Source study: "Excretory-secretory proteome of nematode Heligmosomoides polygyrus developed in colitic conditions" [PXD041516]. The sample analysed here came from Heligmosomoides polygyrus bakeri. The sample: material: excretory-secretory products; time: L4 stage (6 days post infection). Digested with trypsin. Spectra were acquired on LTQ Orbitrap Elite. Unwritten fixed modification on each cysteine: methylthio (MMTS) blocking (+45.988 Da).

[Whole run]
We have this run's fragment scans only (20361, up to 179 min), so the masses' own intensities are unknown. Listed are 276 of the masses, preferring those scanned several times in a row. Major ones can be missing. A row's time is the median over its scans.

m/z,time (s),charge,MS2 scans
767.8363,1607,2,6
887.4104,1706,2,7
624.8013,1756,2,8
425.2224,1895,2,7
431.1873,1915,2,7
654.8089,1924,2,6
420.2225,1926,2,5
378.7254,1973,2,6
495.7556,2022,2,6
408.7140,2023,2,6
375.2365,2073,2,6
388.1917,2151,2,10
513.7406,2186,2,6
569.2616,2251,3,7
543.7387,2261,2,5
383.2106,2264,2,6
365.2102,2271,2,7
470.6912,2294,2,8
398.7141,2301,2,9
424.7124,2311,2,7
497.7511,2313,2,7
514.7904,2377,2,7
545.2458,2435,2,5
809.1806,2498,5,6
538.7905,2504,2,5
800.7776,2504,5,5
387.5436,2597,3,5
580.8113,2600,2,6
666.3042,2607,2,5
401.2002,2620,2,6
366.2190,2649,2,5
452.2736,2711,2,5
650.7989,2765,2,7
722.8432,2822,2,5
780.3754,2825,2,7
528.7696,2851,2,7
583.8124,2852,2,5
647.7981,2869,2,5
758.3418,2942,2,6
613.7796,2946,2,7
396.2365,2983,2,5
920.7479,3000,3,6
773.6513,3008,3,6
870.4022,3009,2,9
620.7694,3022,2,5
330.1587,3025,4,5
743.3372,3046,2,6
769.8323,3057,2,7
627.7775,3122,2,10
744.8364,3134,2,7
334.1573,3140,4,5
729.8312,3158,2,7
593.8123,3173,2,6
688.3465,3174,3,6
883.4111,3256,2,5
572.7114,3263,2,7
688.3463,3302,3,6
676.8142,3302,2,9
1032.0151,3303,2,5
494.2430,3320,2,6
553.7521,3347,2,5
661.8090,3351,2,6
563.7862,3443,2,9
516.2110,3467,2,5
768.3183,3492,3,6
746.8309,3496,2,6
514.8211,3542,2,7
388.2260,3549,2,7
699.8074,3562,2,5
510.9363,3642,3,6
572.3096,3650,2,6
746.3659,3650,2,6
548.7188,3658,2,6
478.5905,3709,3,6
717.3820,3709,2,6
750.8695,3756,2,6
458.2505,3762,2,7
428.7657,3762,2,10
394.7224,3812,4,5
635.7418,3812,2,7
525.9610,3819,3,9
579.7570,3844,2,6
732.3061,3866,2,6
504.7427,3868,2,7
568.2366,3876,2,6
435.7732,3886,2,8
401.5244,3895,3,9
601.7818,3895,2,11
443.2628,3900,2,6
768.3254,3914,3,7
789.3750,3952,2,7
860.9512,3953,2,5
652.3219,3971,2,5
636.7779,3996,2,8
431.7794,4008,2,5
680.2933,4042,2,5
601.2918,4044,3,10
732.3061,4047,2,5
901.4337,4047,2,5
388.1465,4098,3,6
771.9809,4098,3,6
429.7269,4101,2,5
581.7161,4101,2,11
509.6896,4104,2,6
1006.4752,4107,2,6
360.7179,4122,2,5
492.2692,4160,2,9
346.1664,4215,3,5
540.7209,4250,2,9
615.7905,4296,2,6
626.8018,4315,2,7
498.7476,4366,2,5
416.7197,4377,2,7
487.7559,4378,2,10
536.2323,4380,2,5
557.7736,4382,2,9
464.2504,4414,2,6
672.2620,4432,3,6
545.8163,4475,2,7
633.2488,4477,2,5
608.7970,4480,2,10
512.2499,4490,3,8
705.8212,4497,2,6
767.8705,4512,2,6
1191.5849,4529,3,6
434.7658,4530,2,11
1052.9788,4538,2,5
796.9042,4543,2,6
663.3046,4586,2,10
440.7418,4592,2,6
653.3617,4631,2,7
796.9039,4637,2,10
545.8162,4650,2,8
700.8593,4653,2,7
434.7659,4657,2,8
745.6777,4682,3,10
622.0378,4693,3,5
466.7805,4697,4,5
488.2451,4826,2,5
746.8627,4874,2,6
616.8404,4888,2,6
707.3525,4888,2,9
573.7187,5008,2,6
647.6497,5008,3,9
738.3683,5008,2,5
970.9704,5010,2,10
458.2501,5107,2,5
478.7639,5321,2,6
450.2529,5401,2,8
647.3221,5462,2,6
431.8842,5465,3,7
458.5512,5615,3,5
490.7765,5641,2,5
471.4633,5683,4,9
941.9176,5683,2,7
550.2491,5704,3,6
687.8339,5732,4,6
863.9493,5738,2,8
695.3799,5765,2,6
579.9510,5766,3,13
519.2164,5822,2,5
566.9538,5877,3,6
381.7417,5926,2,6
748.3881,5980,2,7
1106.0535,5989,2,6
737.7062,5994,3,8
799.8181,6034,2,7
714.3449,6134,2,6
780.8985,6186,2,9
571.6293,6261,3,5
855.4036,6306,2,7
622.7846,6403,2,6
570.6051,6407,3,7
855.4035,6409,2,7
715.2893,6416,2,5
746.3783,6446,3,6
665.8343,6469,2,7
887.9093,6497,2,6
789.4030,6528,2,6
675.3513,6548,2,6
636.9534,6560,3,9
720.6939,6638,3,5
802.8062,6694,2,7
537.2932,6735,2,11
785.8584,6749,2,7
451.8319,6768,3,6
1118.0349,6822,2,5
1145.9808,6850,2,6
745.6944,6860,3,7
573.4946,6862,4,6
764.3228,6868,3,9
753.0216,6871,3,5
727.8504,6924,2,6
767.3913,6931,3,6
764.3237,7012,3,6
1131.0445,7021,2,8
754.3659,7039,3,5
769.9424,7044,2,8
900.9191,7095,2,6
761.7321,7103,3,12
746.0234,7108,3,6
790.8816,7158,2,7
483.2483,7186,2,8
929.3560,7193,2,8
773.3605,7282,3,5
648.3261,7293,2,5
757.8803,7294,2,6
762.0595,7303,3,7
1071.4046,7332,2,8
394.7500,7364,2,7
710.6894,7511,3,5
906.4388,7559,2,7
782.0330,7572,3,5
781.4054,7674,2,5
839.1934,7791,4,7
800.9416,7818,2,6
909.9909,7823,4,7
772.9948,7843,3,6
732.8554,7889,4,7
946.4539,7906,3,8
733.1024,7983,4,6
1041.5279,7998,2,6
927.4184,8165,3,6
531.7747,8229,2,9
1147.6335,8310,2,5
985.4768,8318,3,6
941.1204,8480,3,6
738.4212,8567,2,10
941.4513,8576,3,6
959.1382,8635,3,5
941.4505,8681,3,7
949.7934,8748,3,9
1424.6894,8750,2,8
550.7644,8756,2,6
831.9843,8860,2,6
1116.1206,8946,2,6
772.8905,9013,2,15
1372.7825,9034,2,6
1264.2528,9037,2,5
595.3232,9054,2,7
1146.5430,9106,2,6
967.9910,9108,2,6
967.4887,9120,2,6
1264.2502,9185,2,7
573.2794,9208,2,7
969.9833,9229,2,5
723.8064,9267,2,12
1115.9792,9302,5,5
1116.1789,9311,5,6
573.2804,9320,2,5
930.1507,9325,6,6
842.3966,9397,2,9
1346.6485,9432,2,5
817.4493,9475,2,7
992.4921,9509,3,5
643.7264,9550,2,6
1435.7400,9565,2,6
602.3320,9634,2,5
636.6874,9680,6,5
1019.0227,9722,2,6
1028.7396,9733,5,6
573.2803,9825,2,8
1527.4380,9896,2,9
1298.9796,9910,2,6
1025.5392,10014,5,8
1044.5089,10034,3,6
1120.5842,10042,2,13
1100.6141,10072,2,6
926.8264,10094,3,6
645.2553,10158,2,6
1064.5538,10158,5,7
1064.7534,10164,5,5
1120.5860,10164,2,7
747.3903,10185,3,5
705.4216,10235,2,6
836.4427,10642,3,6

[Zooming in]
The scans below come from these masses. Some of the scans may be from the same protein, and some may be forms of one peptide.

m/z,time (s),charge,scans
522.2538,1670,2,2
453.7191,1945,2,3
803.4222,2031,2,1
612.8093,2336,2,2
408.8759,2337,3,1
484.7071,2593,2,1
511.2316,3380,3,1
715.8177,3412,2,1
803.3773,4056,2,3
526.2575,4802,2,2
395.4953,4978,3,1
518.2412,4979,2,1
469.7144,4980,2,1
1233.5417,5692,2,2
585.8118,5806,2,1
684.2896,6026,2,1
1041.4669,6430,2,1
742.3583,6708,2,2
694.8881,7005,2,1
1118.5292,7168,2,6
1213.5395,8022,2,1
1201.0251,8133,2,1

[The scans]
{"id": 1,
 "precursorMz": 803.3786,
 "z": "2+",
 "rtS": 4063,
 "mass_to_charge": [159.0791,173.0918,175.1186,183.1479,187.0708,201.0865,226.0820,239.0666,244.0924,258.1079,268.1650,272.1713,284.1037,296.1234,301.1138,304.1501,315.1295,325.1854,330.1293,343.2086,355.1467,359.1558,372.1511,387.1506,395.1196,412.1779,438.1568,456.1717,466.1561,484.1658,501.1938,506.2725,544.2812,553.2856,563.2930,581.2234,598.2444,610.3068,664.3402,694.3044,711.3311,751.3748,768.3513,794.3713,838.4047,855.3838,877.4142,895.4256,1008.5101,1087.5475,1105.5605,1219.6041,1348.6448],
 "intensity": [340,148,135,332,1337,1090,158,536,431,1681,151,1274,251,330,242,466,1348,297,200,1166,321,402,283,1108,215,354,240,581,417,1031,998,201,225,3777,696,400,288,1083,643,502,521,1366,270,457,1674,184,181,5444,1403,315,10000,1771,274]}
Candidates: {"GEAENPLGSSTGYAPR": "firm"}
Protein: SCP domain-containing protein (HPBE_LOCUS23390, A0A183GL21)
Peak annotations: 175.12 (y1), 272.17 (y2), 343.21 (y3), 506.27 (y4), 563.29 (y5), 664.34 (y6), 751.37 (y7), 838.40 (y8), 895.43 (y9), 1008.51 (y10), 1105.56 (y11), 553.29 (y11^2+), 1219.60 (y12), 610.31 (y12^2+), 1348.64 (y13), 187.07 (b2), 258.11 (b3), 387.15 (b4), 501.19 (b5), 598.24 (b6), 711.33 (b7), 768.35 (b8), 855.38 (b9), 877.41 (y9-H2O), 1087.55 (y11-H2O), 544.28 (y11-H2O^2+), 484.17 (b5-NH3), 581.22 (b6-NH3), 694.30 (b7-NH3), 359.16 (a4), 794.37 (p-H2O^2+), 173.09 (internal-EA-CO), 201.09 (internal-EA), 226.08 (internal-EN-H2O), 244.09 (internal-EN), 268.17 (internal-PLG), 315.13 (internal-AEN), 325.19 (internal-NPL), 330.13 (internal-EAE)

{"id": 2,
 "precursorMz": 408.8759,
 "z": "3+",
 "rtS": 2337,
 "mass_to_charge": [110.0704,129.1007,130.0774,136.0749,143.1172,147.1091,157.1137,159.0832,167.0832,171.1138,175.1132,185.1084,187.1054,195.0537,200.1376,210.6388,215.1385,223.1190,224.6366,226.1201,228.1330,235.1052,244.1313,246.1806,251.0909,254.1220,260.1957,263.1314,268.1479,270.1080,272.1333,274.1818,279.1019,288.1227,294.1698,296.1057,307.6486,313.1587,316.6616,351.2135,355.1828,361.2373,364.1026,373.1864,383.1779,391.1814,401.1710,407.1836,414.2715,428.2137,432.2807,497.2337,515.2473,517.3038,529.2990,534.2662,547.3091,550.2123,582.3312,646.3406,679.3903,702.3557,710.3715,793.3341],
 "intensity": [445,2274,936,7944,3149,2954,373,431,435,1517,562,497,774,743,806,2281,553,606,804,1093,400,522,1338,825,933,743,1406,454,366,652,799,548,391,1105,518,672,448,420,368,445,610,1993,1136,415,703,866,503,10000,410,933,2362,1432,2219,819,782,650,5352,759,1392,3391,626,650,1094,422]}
Candidates: {"DKPSSYDATLK": "firm"}
Protein: Sushi domain-containing protein (HPBE_LOCUS13571, A0A183FY74)
Peak annotations: 260.20 (y2), 432.28 (y4), 547.31 (y5), 710.37 (y6), 244.13 (b2), 428.21 (b4), 515.25 (b5), 793.33 (b7), 129.10 (y1-H2O), 414.27 (y4-H2O), 529.30 (y5-H2O), 226.12 (b2-H2O), 497.23 (b5-H2O), 550.21 (internal-PSSYD), 136.07 (immonium Y)

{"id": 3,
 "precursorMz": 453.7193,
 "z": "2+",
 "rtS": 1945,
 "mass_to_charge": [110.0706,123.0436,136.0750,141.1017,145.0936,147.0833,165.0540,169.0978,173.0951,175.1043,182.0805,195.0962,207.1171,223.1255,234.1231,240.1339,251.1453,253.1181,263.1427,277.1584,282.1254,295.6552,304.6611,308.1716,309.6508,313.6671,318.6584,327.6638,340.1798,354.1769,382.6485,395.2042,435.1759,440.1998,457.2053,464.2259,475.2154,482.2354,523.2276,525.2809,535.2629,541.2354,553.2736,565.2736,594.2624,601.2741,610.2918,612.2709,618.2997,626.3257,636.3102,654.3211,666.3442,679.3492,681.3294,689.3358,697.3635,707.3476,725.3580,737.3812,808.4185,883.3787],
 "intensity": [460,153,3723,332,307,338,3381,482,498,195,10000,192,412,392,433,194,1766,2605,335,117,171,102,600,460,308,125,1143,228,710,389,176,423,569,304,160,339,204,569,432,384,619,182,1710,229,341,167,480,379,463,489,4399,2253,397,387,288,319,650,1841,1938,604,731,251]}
Candidates: {"LHGSSATAY": "firm"}
Protein: Sushi domain-containing protein (HPBE_LOCUS13571, A0A183FY74)
Peak annotations: 182.08 (y1), 253.12 (y2), 308.17 (b3), 395.20 (b4), 482.24 (b5), 553.27 (b6), 654.32 (b7), 327.66 (b7^2+), 725.36 (b8), 464.23 (b5-H2O), 535.26 (b6-H2O), 636.31 (b7-H2O), 318.66 (b7-H2O^2+), 707.35 (b8-H2O), 354.18 (b8-H2O^2+), 525.28 (a6), 626.33 (a7), 697.36 (a8), 110.07 (immonium H), 136.08 (immonium Y)

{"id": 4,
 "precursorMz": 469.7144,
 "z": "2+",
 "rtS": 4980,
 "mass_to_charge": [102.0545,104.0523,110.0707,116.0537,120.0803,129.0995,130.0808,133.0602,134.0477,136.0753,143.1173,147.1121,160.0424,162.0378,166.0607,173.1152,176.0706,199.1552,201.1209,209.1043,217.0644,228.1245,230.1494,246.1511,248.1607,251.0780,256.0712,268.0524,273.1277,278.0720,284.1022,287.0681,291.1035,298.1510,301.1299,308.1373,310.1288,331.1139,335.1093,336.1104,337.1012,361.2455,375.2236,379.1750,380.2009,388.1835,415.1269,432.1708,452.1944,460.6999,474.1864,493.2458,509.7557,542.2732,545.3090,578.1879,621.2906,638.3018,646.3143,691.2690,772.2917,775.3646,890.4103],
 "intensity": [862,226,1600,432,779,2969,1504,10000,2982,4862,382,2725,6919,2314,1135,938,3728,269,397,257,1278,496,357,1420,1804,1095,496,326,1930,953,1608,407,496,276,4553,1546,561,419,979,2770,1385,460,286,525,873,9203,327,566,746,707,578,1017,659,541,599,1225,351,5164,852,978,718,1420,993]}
Candidates: {"YHCQLTK": "good"}
Protein: Sushi domain-containing protein (HPBE_LOCUS13571, A0A183FY74)
Peak annotations: 147.11 (y1), 248.16 (y2), 361.25 (y3), 638.30 (y5), 775.36 (y6), 388.18 (y6^2+), 301.13 (b2), 578.19 (b4), 691.27 (b5), 230.15 (y2-H2O), 379.18 (y6-H2O^2+), 110.07 (immonium H), 136.08 (immonium Y)

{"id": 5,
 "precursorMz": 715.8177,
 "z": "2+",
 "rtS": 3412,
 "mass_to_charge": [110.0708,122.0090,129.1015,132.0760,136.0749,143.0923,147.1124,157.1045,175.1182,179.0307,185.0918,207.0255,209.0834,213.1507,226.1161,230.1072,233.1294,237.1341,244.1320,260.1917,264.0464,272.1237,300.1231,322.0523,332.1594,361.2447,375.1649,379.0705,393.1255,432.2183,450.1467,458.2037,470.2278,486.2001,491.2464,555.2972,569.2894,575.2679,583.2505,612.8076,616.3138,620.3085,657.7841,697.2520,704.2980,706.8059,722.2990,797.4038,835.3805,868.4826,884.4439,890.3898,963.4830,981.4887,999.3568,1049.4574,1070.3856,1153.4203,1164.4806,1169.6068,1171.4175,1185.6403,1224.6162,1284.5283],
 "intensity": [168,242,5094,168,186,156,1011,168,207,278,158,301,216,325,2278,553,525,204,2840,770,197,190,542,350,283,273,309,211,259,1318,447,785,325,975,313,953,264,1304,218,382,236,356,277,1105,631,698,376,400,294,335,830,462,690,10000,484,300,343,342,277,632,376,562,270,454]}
Candidates: {"GCDKPSSYDATLK": "firm"}
Protein: Sushi domain-containing protein (HPBE_LOCUS13571, A0A183FY74)
Peak annotations: 147.11 (y1), 361.24 (y3), 797.40 (y7), 884.44 (y8), 981.49 (y9), 491.25 (y9^2+), 555.30 (y10^2+), 1224.62 (y11), 612.81 (y11^2+), 207.03 (b2), 322.05 (b3), 450.15 (b4), 999.36 (b9), 1070.39 (b10), 1284.53 (b12), 129.10 (y1-H2O), 963.48 (y9-H2O), 1153.42 (b11-H2O), 179.03 (a2), 706.81 (p-H2O^2+), 185.09 (internal-PS), 272.12 (internal-PSS), 393.13 (internal-CDK), 136.07 (immonium Y)

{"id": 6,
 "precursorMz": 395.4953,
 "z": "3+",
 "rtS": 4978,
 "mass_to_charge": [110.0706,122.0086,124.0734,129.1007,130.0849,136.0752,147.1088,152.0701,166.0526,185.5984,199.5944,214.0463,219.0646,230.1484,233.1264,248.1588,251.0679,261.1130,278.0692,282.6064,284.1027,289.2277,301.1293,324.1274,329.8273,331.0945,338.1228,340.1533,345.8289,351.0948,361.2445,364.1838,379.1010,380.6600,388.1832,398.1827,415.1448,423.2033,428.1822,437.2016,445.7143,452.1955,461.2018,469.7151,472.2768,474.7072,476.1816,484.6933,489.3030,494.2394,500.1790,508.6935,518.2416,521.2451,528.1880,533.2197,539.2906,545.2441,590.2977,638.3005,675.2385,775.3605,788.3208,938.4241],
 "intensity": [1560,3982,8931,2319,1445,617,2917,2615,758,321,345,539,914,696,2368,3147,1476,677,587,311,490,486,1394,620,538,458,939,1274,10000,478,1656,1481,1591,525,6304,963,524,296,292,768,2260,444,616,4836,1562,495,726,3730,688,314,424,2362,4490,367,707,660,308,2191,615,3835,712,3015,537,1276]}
Relative to scan 4, the neutral mass is about 246.05 Da heavier. Shared peaks include scan 4's y2, y3, y5, y6 and y6^2+.
Candidates: {"CPYHCQLTK": "firm"}
Protein: Sushi domain-containing protein (HPBE_LOCUS13571, A0A183FY74)
Peak annotations: 248.16 (y2), 361.24 (y3), 489.30 (y4), 638.30 (y5), 775.36 (y6), 388.18 (y6^2+), 938.42 (y7), 469.72 (y7^2+), 518.24 (y8^2+), 345.83 (y8^3+), 129.10 (y1-H2O), 130.08 (y1-NH3), 230.15 (y2-H2O), 472.28 (y4-NH3), 461.20 (y7-NH3^2+), 122.01 (a1), 219.06 (a2), 398.18 (internal-PYH), 675.24 (internal-PYHCQ), 788.32 (internal-PYHCQL), 110.07 (immonium H), 136.08 (immonium Y)

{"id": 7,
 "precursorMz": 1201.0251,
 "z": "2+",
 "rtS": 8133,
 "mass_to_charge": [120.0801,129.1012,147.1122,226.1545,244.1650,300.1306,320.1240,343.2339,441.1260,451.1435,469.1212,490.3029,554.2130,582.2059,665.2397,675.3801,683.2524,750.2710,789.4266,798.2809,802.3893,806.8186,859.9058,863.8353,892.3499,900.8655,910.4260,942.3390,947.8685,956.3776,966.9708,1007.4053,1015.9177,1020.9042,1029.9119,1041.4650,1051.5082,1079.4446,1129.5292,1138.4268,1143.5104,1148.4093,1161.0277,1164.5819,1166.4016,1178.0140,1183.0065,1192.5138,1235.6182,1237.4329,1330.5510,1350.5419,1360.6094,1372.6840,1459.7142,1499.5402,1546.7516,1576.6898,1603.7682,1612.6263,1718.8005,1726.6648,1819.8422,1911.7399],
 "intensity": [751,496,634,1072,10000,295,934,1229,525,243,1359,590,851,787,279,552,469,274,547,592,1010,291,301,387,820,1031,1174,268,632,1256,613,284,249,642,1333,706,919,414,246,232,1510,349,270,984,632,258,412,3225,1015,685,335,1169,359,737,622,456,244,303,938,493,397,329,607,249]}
Candidates: {"N[Deamidated]GFCITDGSSHALCLNGQFVPK": "firm"}
Protein: Sushi domain-containing protein (HPBE_LOCUS13571, A0A183FY74)
Peak annotations: 147.11 (y1), 244.17 (y2), 343.23 (y3), 490.30 (y4), 675.38 (y6), 789.43 (y7), 1051.51 (y9), 1164.58 (y10), 1235.62 (y11), 1372.68 (y12), 1459.71 (y13), 1546.75 (y14), 1603.77 (y15), 802.39 (y15^2+), 1718.80 (y16), 859.91 (y16^2+), 1819.84 (y17), 910.43 (y17^2+), 966.97 (y18^2+), 1041.47 (y19^2+), 1143.51 (y21^2+), 320.12 (b3), 469.12 (b4), 582.21 (b5), 683.25 (b6), 798.28 (b7), 942.34 (b9), 1350.54 (b13), 1499.54 (b14), 750.27 (b14^2+), 1612.63 (b15), 806.82 (b15^2+), 1726.66 (b16), 863.84 (b16^2+), 892.35 (b17^2+), 1911.74 (b18), 956.38 (b18^2+), 1029.91 (b19^2+), 1079.44 (b20^2+), 129.10 (y1-H2O), 226.15 (y2-H2O), 665.24 (b6-H2O), 1148.41 (b11-H2O), 947.87 (b18-NH3^2+), 1020.90 (b19-H2O^2+), 441.13 (a4), 554.21 (a5), 1192.51 (p-NH3^2+), 300.13 (internal-NGQ), 120.08 (immonium F)

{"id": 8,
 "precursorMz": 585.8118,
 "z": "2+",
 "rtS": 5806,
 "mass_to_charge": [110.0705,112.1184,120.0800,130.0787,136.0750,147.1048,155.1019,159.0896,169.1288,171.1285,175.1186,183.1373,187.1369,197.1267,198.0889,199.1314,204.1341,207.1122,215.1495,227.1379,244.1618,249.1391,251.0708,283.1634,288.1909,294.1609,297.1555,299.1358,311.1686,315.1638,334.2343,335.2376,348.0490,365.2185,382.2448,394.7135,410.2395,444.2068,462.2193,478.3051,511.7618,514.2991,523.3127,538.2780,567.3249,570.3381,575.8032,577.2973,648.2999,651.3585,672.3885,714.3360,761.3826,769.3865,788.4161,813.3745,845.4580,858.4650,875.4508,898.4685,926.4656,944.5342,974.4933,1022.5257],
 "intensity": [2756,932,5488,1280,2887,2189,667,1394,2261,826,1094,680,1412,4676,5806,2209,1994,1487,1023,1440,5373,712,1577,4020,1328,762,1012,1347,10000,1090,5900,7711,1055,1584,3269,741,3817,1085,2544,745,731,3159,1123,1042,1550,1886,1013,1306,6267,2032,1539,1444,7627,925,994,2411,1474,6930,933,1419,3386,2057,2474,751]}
Candidates: {"[Delta:H(2)C(2)]-LGNVLWEEGK": "good"}
Protein: SCP domain-containing protein (HPBE_LOCUS23390, A0A183GL21)
Peak annotations: 204.13 (y2), 462.22 (y4), 648.30 (y5), 761.38 (y6), 974.49 (y8), 197.13 (b2), 311.17 (b3), 410.24 (b4), 315.16 (y3-H2O), 444.21 (y4-H2O), 382.24 (a4), 577.30 (p-NH3^2+), 159.09 (immonium W)

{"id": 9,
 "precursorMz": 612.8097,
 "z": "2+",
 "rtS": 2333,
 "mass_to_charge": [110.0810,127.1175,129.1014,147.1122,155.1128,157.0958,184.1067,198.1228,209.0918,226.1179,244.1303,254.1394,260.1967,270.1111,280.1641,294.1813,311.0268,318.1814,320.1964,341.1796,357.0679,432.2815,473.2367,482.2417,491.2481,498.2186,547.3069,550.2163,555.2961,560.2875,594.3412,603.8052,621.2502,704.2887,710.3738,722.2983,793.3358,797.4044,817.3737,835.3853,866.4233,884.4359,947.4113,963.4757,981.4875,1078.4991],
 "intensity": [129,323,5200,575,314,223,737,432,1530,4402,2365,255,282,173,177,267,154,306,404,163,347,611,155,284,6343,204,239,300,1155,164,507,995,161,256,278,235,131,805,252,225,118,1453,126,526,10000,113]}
The same neutral mass as scan 2, in a different charge state and at about the same time. Shared peaks include that scan's b2, b7, y2, y4, y5 and y6.
Candidates: {"DKPSSYDATLK": "firm"}
Protein: Sushi domain-containing protein (HPBE_LOCUS13571, A0A183FY74)
Peak annotations: 147.11 (y1), 260.20 (y2), 432.28 (y4), 547.31 (y5), 710.37 (y6), 797.40 (y7), 884.44 (y8), 981.49 (y9), 491.25 (y9^2+), 555.30 (y10^2+), 244.13 (b2), 341.18 (b3), 793.34 (b7), 1078.50 (b10), 129.10 (y1-H2O), 866.42 (y8-H2O), 963.48 (y9-H2O), 482.24 (y9-H2O^2+), 226.12 (b2-H2O), 498.22 (b5-NH3), 947.41 (b9-H2O), 603.81 (p-H2O^2+), 550.22 (internal-PSSYD), 621.25 (internal-PSSYDA)

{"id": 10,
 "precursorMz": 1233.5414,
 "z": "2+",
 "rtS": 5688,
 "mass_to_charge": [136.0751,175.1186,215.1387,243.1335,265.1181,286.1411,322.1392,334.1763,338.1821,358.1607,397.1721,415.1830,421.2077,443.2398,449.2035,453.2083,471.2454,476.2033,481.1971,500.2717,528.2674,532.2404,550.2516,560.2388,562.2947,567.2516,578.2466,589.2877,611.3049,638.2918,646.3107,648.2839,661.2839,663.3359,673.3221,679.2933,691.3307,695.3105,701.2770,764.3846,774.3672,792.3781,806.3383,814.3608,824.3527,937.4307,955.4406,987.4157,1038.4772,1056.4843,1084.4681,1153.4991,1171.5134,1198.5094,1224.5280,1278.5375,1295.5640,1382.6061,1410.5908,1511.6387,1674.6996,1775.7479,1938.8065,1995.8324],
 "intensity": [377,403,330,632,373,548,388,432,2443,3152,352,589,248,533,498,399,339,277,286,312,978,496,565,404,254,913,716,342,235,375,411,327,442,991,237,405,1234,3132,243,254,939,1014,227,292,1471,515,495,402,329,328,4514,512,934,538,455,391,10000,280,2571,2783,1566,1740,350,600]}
Candidates: {"LEDLGYTYTDPNPYEGANDYR": "firm"}
Protein: Sushi domain-containing protein (HPBE_LOCUS13571, A0A183FY74)
Peak annotations: 175.12 (y1), 338.18 (y2), 453.21 (y3), 567.25 (y4), 638.29 (y5), 695.31 (y6), 824.35 (y7), 987.42 (y8), 1084.47 (y9), 1198.51 (y10), 1295.56 (y11), 648.28 (y11^2+), 1410.59 (y12), 1511.64 (y13), 1674.70 (y14), 1775.75 (y15), 1938.81 (y16), 1995.83 (y17), 243.13 (b2), 358.16 (b3), 471.25 (b4), 528.27 (b5), 691.33 (b6), 792.38 (b7), 955.44 (b8), 1056.48 (b9), 1171.51 (b10), 1382.61 (b12), 806.34 (y7-H2O), 1278.54 (y11-NH3), 673.32 (b6-H2O), 774.37 (b7-H2O), 937.43 (b8-H2O), 1038.48 (b9-H2O), 1153.50 (b10-H2O), 215.14 (a2), 500.27 (a5), 663.34 (a6), 764.38 (a7), 1224.53 (p-H2O^2+), 265.12 (internal-YT), 286.14 (internal-DLG), 322.14 (internal-GYT), 334.18 (internal-LGY), 415.18 (internal-EDLG), 449.20 (internal-DLGY), 136.08 (immonium Y)

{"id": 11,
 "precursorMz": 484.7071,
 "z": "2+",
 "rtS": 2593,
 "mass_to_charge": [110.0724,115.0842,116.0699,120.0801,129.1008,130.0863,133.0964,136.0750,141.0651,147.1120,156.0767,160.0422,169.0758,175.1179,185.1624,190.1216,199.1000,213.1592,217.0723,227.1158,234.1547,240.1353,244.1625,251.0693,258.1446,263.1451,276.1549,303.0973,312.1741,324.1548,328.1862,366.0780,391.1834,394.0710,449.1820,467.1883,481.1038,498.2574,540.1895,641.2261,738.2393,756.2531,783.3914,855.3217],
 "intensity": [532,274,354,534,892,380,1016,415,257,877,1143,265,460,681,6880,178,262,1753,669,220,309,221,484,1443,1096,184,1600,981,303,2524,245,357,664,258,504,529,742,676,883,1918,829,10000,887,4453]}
Candidates: {"IVDTCDEK": "firm"}
Protein: SCP domain-containing protein (HPBE_LOCUS23390, A0A183GL21)
Peak annotations: 147.11 (y1), 276.15 (y2), 391.18 (y3), 641.23 (y5), 756.25 (y6), 855.32 (y7), 213.16 (b2), 328.19 (b3), 129.10 (y1-H2O), 130.09 (y1-NH3), 258.14 (y2-H2O), 738.24 (y6-H2O), 185.16 (a2), 366.08 (internal-DTC), 394.07 (internal-CDE), 481.10 (internal-DTCD)

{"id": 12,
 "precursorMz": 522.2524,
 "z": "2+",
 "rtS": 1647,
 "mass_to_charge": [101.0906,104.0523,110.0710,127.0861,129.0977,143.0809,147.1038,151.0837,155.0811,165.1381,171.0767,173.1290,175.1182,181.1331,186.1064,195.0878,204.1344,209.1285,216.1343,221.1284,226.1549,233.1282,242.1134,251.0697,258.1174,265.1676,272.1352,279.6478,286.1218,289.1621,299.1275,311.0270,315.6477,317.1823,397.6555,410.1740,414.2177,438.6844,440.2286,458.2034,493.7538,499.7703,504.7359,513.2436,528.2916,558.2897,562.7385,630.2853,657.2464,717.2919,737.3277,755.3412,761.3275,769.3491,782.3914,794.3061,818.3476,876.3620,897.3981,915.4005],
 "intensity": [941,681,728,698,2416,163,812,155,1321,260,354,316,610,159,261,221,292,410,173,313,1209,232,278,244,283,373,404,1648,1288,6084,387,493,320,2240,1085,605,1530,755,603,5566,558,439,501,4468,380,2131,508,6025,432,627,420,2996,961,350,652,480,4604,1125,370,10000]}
Candidates: {"KPGMPEDNR": "firm"}
Protein: SCP domain-containing protein (HPBE_LOCUS23390, A0A183GL21)
Peak annotations: 175.12 (y1), 289.16 (y2), 630.29 (y5), 315.65 (y5^2+), 761.33 (y6), 818.35 (y7), 915.40 (y8), 458.20 (y8^2+), 226.15 (b2), 414.22 (b4), 755.34 (b7), 272.14 (y2-NH3), 258.12 (y4-H2O^2+), 897.40 (y8-H2O), 209.13 (b2-NH3), 265.17 (b3-H2O), 737.33 (b7-H2O), 513.24 (p-H2O^2+), 127.09 (internal-PG-CO), 155.08 (internal-PG), 286.12 (internal-PGM), 104.05 (immonium M)

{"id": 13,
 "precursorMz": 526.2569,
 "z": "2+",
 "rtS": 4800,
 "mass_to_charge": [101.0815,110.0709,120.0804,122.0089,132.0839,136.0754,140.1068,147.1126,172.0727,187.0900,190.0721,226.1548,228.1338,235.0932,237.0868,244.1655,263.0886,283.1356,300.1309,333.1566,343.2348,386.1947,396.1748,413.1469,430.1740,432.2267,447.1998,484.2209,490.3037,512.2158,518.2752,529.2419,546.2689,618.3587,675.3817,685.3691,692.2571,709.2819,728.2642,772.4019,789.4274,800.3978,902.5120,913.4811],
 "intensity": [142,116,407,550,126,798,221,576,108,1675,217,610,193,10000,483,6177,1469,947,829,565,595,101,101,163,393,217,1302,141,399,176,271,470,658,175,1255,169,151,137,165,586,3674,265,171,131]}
Relative to scan 7, this peptide measures about 1349.54 Da lighter. Recurring here: scan 7's y1, y2, y3, y4, y6 and y7. Shifted by that mass: scan 7's b15 to 263.09 (b2 here).
Candidates: {"CLNGQFVPK": "firm"}
Protein: Sushi domain-containing protein (HPBE_LOCUS13571, A0A183FY74)
Peak annotations: 147.11 (y1), 244.17 (y2), 343.23 (y3), 490.30 (y4), 618.36 (y5), 675.38 (y6), 789.43 (y7), 902.51 (y8), 263.09 (b2), 709.28 (b6), 226.15 (y2-H2O), 772.40 (y7-NH3), 692.26 (b6-NH3), 122.01 (a1), 235.09 (a2), 172.07 (internal-NG), 228.13 (internal-LN), 300.13 (internal-NGQ), 333.16 (internal-GQF), 432.23 (internal-GQFV), 447.20 (internal-NGQF), 120.08 (immonium F)

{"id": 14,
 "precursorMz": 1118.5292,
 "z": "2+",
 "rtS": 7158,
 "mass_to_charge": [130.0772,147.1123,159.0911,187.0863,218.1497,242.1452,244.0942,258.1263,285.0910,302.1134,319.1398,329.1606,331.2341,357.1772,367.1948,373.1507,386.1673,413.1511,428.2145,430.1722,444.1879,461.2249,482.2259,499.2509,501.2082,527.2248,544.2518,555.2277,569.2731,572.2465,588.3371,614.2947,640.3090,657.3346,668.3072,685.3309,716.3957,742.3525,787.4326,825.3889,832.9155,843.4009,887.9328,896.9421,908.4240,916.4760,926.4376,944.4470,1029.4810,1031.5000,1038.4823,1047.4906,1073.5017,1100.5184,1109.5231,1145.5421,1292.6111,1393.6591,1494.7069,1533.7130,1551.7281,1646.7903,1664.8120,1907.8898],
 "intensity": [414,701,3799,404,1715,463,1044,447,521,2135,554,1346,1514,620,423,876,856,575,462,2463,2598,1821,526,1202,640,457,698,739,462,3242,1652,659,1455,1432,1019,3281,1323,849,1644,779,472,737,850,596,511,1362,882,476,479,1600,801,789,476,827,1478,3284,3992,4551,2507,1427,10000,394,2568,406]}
Candidates: no peptide assigned

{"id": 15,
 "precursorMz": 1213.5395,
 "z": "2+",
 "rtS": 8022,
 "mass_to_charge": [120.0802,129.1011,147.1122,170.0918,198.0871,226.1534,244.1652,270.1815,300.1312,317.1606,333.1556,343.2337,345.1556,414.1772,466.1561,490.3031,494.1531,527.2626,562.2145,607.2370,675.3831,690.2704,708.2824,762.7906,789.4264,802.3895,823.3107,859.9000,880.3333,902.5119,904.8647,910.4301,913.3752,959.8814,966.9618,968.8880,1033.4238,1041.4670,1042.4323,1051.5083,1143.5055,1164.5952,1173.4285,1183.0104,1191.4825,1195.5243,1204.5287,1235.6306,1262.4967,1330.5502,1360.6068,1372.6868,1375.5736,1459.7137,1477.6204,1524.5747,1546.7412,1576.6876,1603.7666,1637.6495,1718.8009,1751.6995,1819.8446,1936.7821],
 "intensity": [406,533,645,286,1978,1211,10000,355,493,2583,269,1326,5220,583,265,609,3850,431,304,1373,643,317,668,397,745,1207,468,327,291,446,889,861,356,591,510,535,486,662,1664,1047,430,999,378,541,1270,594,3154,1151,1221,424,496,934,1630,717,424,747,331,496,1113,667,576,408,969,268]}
Relative to scan 7, this peptide measures about 25.03 Da heavier. Shared peaks include that scan's y15^2+, y16, y16^2+, y17, y17^2+, y18^2+, y19^2+ and y21^2+. Shifted by that mass: scan 7's b3 to 345.16, b4 to 494.15, b5 to 607.24, b6 to 708.28, b7 to 823.31.
Candidates: {"[Delta:H(2)C(2)]-NGFCITDGSSHALCLNGQFVPK": "good"}
Protein: Sushi domain-containing protein (HPBE_LOCUS13571, A0A183FY74)
Peak annotations: 147.11 (y1), 244.17 (y2), 343.23 (y3), 490.30 (y4), 675.38 (y6), 789.43 (y7), 902.51 (y8), 1051.51 (y9), 1164.60 (y10), 1235.63 (y11), 1372.69 (y12), 1459.71 (y13), 1546.74 (y14), 1603.77 (y15), 802.39 (y15^2+), 1718.80 (y16), 859.90 (y16^2+), 1819.84 (y17), 910.43 (y17^2+), 966.96 (y18^2+), 1041.47 (y19^2+), 1143.51 (y21^2+), 198.09 (b2), 345.16 (b3), 494.15 (b4), 607.24 (b5), 708.28 (b6), 823.31 (b7), 880.33 (b8), 1262.50 (b12), 1375.57 (b13), 1524.57 (b14), 762.79 (b14^2+), 1637.65 (b15), 1751.70 (b16), 904.86 (b17^2+), 1936.78 (b18), 968.89 (b18^2+), 1042.43 (b19^2+), 129.10 (y1-H2O), 226.15 (y2-H2O), 690.27 (b6-H2O), 959.88 (b18-H2O^2+), 1033.42 (b19-H2O^2+), 170.09 (a2), 317.16 (a3), 466.16 (a4), 1204.53 (p-H2O^2+), 300.13 (internal-NGQ), 333.16 (internal-GQF), 120.08 (immonium F)

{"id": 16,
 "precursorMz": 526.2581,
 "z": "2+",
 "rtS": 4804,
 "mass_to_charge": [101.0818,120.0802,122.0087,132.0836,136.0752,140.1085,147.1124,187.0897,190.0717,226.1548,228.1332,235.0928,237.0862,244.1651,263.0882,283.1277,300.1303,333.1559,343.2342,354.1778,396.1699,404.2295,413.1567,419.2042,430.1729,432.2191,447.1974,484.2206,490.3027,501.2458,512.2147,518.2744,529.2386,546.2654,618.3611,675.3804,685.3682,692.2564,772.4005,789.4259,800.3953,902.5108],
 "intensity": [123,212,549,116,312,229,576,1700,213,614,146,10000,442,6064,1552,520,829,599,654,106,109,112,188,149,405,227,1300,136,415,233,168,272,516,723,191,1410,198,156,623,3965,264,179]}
Same precursor as scan 13 and at about the same time. The peaks in common include scan 13's y1, y2, y3, y4, y5, y6, y7 and y8.
Candidates: {"CLNGQFVPK": "firm"}
Protein: Sushi domain-containing protein (HPBE_LOCUS13571, A0A183FY74)
Peak annotations: 147.11 (y1), 244.17 (y2), 343.23 (y3), 490.30 (y4), 618.36 (y5), 675.38 (y6), 789.43 (y7), 902.51 (y8), 263.09 (b2), 226.15 (y2-H2O), 772.40 (y7-NH3), 692.26 (b6-NH3), 122.01 (a1), 235.09 (a2), 228.13 (internal-LN), 300.13 (internal-NGQ), 333.16 (internal-GQF), 447.20 (internal-NGQF), 120.08 (immonium F)

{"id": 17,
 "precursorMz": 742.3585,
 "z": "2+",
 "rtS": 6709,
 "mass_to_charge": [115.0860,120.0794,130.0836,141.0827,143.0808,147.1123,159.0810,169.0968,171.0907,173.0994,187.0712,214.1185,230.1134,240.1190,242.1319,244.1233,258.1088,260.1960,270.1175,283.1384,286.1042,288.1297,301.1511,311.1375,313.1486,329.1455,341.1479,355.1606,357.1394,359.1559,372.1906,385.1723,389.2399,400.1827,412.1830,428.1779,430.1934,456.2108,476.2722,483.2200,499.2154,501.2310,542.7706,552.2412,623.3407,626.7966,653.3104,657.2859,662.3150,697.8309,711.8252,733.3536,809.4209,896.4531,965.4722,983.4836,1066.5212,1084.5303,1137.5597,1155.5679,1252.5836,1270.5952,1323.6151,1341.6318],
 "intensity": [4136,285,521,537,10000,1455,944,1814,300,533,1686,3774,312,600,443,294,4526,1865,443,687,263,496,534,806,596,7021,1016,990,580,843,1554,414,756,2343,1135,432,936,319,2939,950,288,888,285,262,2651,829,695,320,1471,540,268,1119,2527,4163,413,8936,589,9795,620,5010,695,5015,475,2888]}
Candidates: {"AAADATSSWFSELK": "firm"}
Protein: SCP domain-containing protein (HPBE_LOCUS23390, A0A183GL21)
Peak annotations: 147.11 (y1), 260.20 (y2), 389.24 (y3), 476.27 (y4), 623.34 (y5), 809.42 (y6), 896.45 (y7), 983.48 (y8), 1084.53 (y9), 542.77 (y9^2+), 1155.57 (y10), 1270.60 (y11), 1341.63 (y12), 143.08 (b2), 214.12 (b3), 329.15 (b4), 400.18 (b5), 501.23 (b6), 965.47 (y8-H2O), 1066.52 (y9-H2O), 1137.56 (y10-H2O), 1252.58 (y11-H2O), 626.80 (y11-H2O^2+), 1323.62 (y12-H2O), 662.32 (y12-H2O^2+), 697.83 (y13-H2O^2+), 311.14 (b4-H2O), 483.22 (b6-H2O), 657.29 (b8-H2O), 115.09 (a2), 301.15 (a4), 372.19 (a5), 733.35 (p-H2O^2+), 187.07 (internal-AD), 258.11 (internal-AAD), 359.16 (internal-ADAT), 120.08 (immonium F)

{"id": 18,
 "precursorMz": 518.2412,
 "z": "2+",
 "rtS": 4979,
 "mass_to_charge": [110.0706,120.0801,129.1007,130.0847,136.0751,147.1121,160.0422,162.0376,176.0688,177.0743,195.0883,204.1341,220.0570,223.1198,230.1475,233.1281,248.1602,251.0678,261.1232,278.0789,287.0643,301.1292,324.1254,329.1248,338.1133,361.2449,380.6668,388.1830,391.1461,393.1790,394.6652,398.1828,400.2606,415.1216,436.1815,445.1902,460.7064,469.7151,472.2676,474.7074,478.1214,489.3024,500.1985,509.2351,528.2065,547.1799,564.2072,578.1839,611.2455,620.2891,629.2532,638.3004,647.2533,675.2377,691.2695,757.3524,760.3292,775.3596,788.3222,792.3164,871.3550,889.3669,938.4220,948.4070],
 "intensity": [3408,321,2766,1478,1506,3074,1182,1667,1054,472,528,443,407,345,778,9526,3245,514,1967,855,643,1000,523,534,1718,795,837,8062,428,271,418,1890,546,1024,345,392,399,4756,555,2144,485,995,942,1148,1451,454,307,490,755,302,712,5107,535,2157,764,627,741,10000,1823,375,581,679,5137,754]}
Compared with scan 4, this peptide measures about 97.05 Da heavier. The peaks in common include scan 4's y1, y2, y3, y5, y6 and y6^2+. Shifted by that mass: that scan's b2 to 398.18 (b3 here), b4 to 675.24 (b5 here), b5 to 788.32 (b6 here).
Candidates: {"PYHCQLTK": "firm"}
Protein: Sushi domain-containing protein (HPBE_LOCUS13571, A0A183FY74)
Peak annotations: 147.11 (y1), 248.16 (y2), 361.24 (y3), 489.30 (y4), 638.30 (y5), 775.36 (y6), 388.18 (y6^2+), 938.42 (y7), 469.72 (y7^2+), 261.12 (b2), 398.18 (b3), 547.18 (b4), 675.24 (b5), 788.32 (b6), 394.67 (b6^2+), 889.37 (b7), 445.19 (b7^2+), 129.10 (y1-H2O), 130.08 (y1-NH3), 230.15 (y2-H2O), 620.29 (y5-H2O), 757.35 (y6-H2O), 460.71 (y7-H2O^2+), 871.36 (b7-H2O), 436.18 (b7-H2O^2+), 233.13 (a2), 760.33 (a6), 509.24 (p-H2O^2+), 287.06 (internal-HC), 301.13 (internal-YH), 391.15 (internal-CQL), 415.12 (internal-HCQ), 528.21 (internal-HCQL), 578.18 (internal-YHCQ), 110.07 (immonium H), 136.08 (immonium Y)

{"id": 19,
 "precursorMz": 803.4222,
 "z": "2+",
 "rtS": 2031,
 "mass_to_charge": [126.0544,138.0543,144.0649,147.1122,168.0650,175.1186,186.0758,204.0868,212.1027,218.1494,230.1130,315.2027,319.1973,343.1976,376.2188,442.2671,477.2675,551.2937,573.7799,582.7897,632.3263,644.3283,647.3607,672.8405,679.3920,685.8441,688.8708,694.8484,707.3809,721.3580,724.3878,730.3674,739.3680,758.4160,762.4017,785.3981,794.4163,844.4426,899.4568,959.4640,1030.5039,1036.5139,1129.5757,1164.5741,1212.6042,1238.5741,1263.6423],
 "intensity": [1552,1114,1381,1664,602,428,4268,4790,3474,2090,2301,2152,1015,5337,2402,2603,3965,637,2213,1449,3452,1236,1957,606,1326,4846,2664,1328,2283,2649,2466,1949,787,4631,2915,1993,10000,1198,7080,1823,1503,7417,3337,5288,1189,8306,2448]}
Candidates: {"ASALVQHHDAVTGTAK": "firm"}
Protein: Alpha-mann_mid domain-containing protein (HPBE_LOCUS14027, A0A3P8B1I1)
Peak annotations: 147.11 (y1), 218.15 (y2), 319.20 (y3), 376.22 (y4), 477.27 (y5), 762.40 (y8), 899.46 (y9), 1036.51 (y10), 1164.57 (y11), 582.79 (y11^2+), 1263.64 (y12), 632.33 (y12^2+), 688.87 (y13^2+), 724.39 (y14^2+), 230.11 (b3), 343.20 (b4), 442.27 (b5), 707.38 (b7), 844.44 (b8), 959.46 (b9), 1030.50 (b10), 1129.58 (b11), 644.33 (b13^2+), 694.85 (b14^2+), 730.37 (b15^2+), 573.78 (y11-H2O^2+), 212.10 (b3-H2O), 1212.60 (b12-H2O), 685.84 (b14-H2O^2+), 721.36 (b15-H2O^2+), 315.20 (a4), 679.39 (a7), 794.42 (p-H2O^2+)

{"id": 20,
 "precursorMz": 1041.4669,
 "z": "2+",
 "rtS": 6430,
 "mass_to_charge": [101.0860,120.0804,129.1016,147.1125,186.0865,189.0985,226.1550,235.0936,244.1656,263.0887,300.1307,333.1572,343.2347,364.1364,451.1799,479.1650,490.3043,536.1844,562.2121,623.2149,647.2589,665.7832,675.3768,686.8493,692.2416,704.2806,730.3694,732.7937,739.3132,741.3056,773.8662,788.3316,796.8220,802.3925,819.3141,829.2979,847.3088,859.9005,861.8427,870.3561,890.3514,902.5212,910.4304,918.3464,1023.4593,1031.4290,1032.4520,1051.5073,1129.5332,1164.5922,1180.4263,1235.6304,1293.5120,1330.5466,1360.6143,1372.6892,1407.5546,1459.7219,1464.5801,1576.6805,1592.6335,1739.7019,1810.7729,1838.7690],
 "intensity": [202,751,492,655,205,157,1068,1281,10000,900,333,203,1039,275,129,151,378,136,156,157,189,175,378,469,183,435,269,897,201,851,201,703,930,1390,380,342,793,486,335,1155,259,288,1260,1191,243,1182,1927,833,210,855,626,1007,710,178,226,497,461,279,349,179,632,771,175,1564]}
Against scan 16, the neutral mass is about 1030.42 Da heavier. The peaks in common include scan 16's b2, y1, y2, y3, y4 and y6.
Candidates: {"CITDGSSHALCLNGQFVPK": "firm"}
Protein: Sushi domain-containing protein (HPBE_LOCUS13571, A0A183FY74)
Peak annotations: 147.11 (y1), 244.17 (y2), 343.23 (y3), 490.30 (y4), 675.38 (y6), 1051.51 (y9), 1164.59 (y10), 1235.63 (y11), 1372.69 (y12), 686.85 (y12^2+), 1459.72 (y13), 730.37 (y13^2+), 802.39 (y15^2+), 859.90 (y16^2+), 910.43 (y17^2+), 263.09 (b2), 364.14 (b3), 479.17 (b4), 536.18 (b5), 623.21 (b6), 847.31 (b8), 918.35 (b9), 1031.43 (b10), 1180.43 (b11), 1293.51 (b12), 647.26 (b12^2+), 1407.55 (b13), 704.28 (b13^2+), 1464.58 (b14), 732.79 (b14^2+), 1592.63 (b15), 796.82 (b15^2+), 1739.70 (b16), 870.36 (b16^2+), 1838.77 (b17), 129.10 (y1-H2O), 226.16 (y2-H2O), 692.24 (b7-H2O), 829.30 (b8-H2O), 861.84 (b16-NH3^2+), 235.09 (a2), 819.31 (a8), 890.35 (a9), 1810.77 (a17), 186.09 (internal-GQ), 300.13 (internal-NGQ), 333.16 (internal-GQF), 120.08 (immonium F)

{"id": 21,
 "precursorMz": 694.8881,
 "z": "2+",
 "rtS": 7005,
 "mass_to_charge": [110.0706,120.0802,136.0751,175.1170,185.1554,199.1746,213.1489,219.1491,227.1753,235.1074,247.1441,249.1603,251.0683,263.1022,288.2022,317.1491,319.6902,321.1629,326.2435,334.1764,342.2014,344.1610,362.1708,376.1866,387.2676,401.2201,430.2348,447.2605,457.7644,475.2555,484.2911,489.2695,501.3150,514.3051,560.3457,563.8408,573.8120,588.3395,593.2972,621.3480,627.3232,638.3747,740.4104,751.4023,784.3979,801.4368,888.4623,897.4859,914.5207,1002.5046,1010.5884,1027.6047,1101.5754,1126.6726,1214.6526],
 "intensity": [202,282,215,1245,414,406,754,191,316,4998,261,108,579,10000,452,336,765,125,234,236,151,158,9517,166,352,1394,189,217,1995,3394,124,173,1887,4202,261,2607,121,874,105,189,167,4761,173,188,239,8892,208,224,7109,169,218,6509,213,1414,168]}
Candidates: {"DFVLLYHNVLR": "firm"}
Protein: SCP domain-containing protein (HPBE_LOCUS23390, A0A183GL21)
Peak annotations: 175.12 (y1), 288.20 (y2), 387.27 (y3), 501.32 (y4), 638.37 (y5), 319.69 (y5^2+), 801.44 (y6), 401.22 (y6^2+), 914.52 (y7), 457.76 (y7^2+), 1027.60 (y8), 514.31 (y8^2+), 1126.67 (y9), 563.84 (y9^2+), 263.10 (b2), 362.17 (b3), 475.26 (b4), 588.34 (b5), 751.40 (b6), 888.46 (b7), 1002.50 (b8), 1101.58 (b9), 1214.65 (b10), 484.29 (y4-NH3), 621.35 (y5-NH3), 897.49 (y7-NH3), 344.16 (b3-H2O), 235.11 (a2), 334.18 (a3), 447.26 (a4), 560.35 (a5), 219.15 (internal-FV-CO), 227.18 (internal-LL), 247.14 (internal-FV), 326.24 (internal-VLL), 110.07 (immonium H), 120.08 (immonium F), 136.08 (immonium Y)

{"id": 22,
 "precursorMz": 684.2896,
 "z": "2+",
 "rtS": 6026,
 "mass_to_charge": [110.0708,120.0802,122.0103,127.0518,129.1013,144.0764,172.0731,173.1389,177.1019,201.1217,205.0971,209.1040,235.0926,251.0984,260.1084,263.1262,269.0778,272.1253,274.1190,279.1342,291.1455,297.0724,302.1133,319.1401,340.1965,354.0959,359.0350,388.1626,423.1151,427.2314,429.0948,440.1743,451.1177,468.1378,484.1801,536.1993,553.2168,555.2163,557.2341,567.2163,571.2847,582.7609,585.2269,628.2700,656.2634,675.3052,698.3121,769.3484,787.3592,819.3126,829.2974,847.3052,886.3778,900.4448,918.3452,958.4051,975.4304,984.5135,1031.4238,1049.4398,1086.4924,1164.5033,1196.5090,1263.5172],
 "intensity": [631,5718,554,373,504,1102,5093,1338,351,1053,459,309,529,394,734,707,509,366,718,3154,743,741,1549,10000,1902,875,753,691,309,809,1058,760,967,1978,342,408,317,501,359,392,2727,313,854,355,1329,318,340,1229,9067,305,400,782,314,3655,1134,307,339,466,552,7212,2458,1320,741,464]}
Candidates: {"NGFCITDGSSHAL": "firm"}
Protein: Sushi domain-containing protein (HPBE_LOCUS13571, A0A183FY74)
Peak annotations: 340.20 (y3), 427.23 (y4), 571.28 (y6), 787.36 (y8), 900.44 (y9), 1049.44 (y10), 1196.51 (y11), 172.07 (b2), 319.14 (b3), 468.14 (b4), 769.35 (y8-H2O), 1031.42 (y10-H2O), 302.11 (b3-NH3), 144.08 (a2), 291.15 (a3), 177.10 (internal-GF-CO), 205.10 (internal-GF), 209.10 (internal-HA), 269.08 (internal-FC-CO), 297.07 (internal-FC), 354.10 (internal-GFC), 110.07 (immonium H), 120.08 (immonium F)

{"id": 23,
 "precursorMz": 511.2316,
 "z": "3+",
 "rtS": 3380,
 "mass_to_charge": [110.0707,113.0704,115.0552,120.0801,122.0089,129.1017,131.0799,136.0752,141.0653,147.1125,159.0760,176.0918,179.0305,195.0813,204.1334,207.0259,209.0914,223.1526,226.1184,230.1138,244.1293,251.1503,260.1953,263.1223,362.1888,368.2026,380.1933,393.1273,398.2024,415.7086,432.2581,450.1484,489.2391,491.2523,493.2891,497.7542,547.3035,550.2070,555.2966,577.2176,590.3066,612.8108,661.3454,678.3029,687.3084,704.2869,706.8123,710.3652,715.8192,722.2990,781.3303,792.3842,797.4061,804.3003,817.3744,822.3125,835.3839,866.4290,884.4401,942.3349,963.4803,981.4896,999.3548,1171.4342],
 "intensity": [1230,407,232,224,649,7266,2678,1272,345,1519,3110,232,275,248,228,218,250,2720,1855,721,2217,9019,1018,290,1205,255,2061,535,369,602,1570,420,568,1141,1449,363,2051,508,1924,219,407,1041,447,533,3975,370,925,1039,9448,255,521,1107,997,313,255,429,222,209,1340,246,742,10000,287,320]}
Compared with scan 5, the neutral mass is about 101.05 Da heavier. Shared peaks include that scan's y1, y7, y8, y9, y9^2+, y10^2+ and y11^2+. Shifted by that mass: that scan's b10 to 1171.43 (b11 here).
Candidates: {"TGCDKPSSYDATLK": "firm"}
Protein: Sushi domain-containing protein (HPBE_LOCUS13571, A0A183FY74)
Peak annotations: 147.11 (y1), 260.20 (y2), 547.30 (y5), 710.37 (y6), 797.41 (y7), 884.44 (y8), 981.49 (y9), 491.25 (y9^2+), 555.30 (y10^2+), 612.81 (y11^2+), 687.31 (y12^2+), 715.82 (y13^2+), 159.08 (b2), 822.31 (b8), 1171.43 (b11), 129.10 (y1-H2O), 866.43 (y8-H2O), 963.48 (y9-H2O), 678.30 (y12-H2O^2+), 706.81 (y13-H2O^2+), 141.07 (b2-H2O), 804.30 (b8-H2O), 577.22 (b11-H2O^2+), 131.08 (a2), 179.03 (internal-GC-CO), 207.03 (internal-GC), 244.13 (internal-DK), 393.13 (internal-CDK), 450.15 (internal-GCDK), 136.08 (immonium Y)

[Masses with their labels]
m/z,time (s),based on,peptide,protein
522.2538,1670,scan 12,KPGMPEDNR,SCP domain-containing protein (A0A183GL21)
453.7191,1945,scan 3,LHGSSATAY,Sushi domain-containing protein (A0A183FY74)
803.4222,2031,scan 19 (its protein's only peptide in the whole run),ASALVQHHDAVTGTAK,Alpha-mann_mid domain-containing protein (A0A3P8B1I1) (rests on one peptide)
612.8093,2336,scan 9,DKPSSYDATLK,Sushi domain-containing protein (A0A183FY74)
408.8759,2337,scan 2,DKPSSYDATLK,Sushi domain-containing protein (A0A183FY74)
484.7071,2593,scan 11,IVDTCDEK,SCP domain-containing protein (A0A183GL21)
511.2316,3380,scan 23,TGCDKPSSYDATLK,Sushi domain-containing protein (A0A183FY74)
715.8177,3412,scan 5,GCDKPSSYDATLK,Sushi domain-containing protein (A0A183FY74)
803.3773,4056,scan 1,GEAENPLGSSTGYAPR,SCP domain-containing protein (A0A183GL21)
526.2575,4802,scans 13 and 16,CLNGQFVPK,Sushi domain-containing protein (A0A183FY74)
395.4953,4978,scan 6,CPYHCQLTK,Sushi domain-containing protein (A0A183FY74)
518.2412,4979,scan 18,PYHCQLTK,Sushi domain-containing protein (A0A183FY74)
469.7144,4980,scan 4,YHCQLTK,Sushi domain-containing protein (A0A183FY74)
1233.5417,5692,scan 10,LEDLGYTYTDPNPYEGANDYR,Sushi domain-containing protein (A0A183FY74)
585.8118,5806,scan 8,[Delta:H(2)C(2)]-LGNVLWEEGK,SCP domain-containing protein (A0A183GL21)
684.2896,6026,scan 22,NGFCITDGSSHAL,Sushi domain-containing protein (A0A183FY74)
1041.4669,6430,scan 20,CITDGSSHALCLNGQFVPK,Sushi domain-containing protein (A0A183FY74)
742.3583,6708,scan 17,AAADATSSWFSELK,SCP domain-containing protein (A0A183GL21)
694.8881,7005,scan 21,DFVLLYHNVLR,SCP domain-containing protein (A0A183GL21)
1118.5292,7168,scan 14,unassigned,-
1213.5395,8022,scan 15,[Delta:H(2)C(2)]-NGFCITDGSSHALCLNGQFVPK,Sushi domain-containing protein (A0A183FY74)
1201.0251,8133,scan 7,N[Deamidated]GFCITDGSSHALCLNGQFVPK,Sushi domain-containing protein (A0A183FY74)

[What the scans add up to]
- Scans 1, 8, 11, 12, 17 and 21: 6 peptides of SCP domain-containing protein (HPBE_LOCUS23390, A0A183GL21). These scans cover residues 37-47, 86-93, 183-192, 280-295 and 350-372 of its 471 residues.
- Scans 2, 3, 4, 5, 6, 7, 9, 10, 13, 15, 16, 18, 20, 22 and 23: 12 peptides of Sushi domain-containing protein (HPBE_LOCUS13571, A0A183FY74). These scans cover residues 17-30, 52-73 and 77-115 of its 150 residues.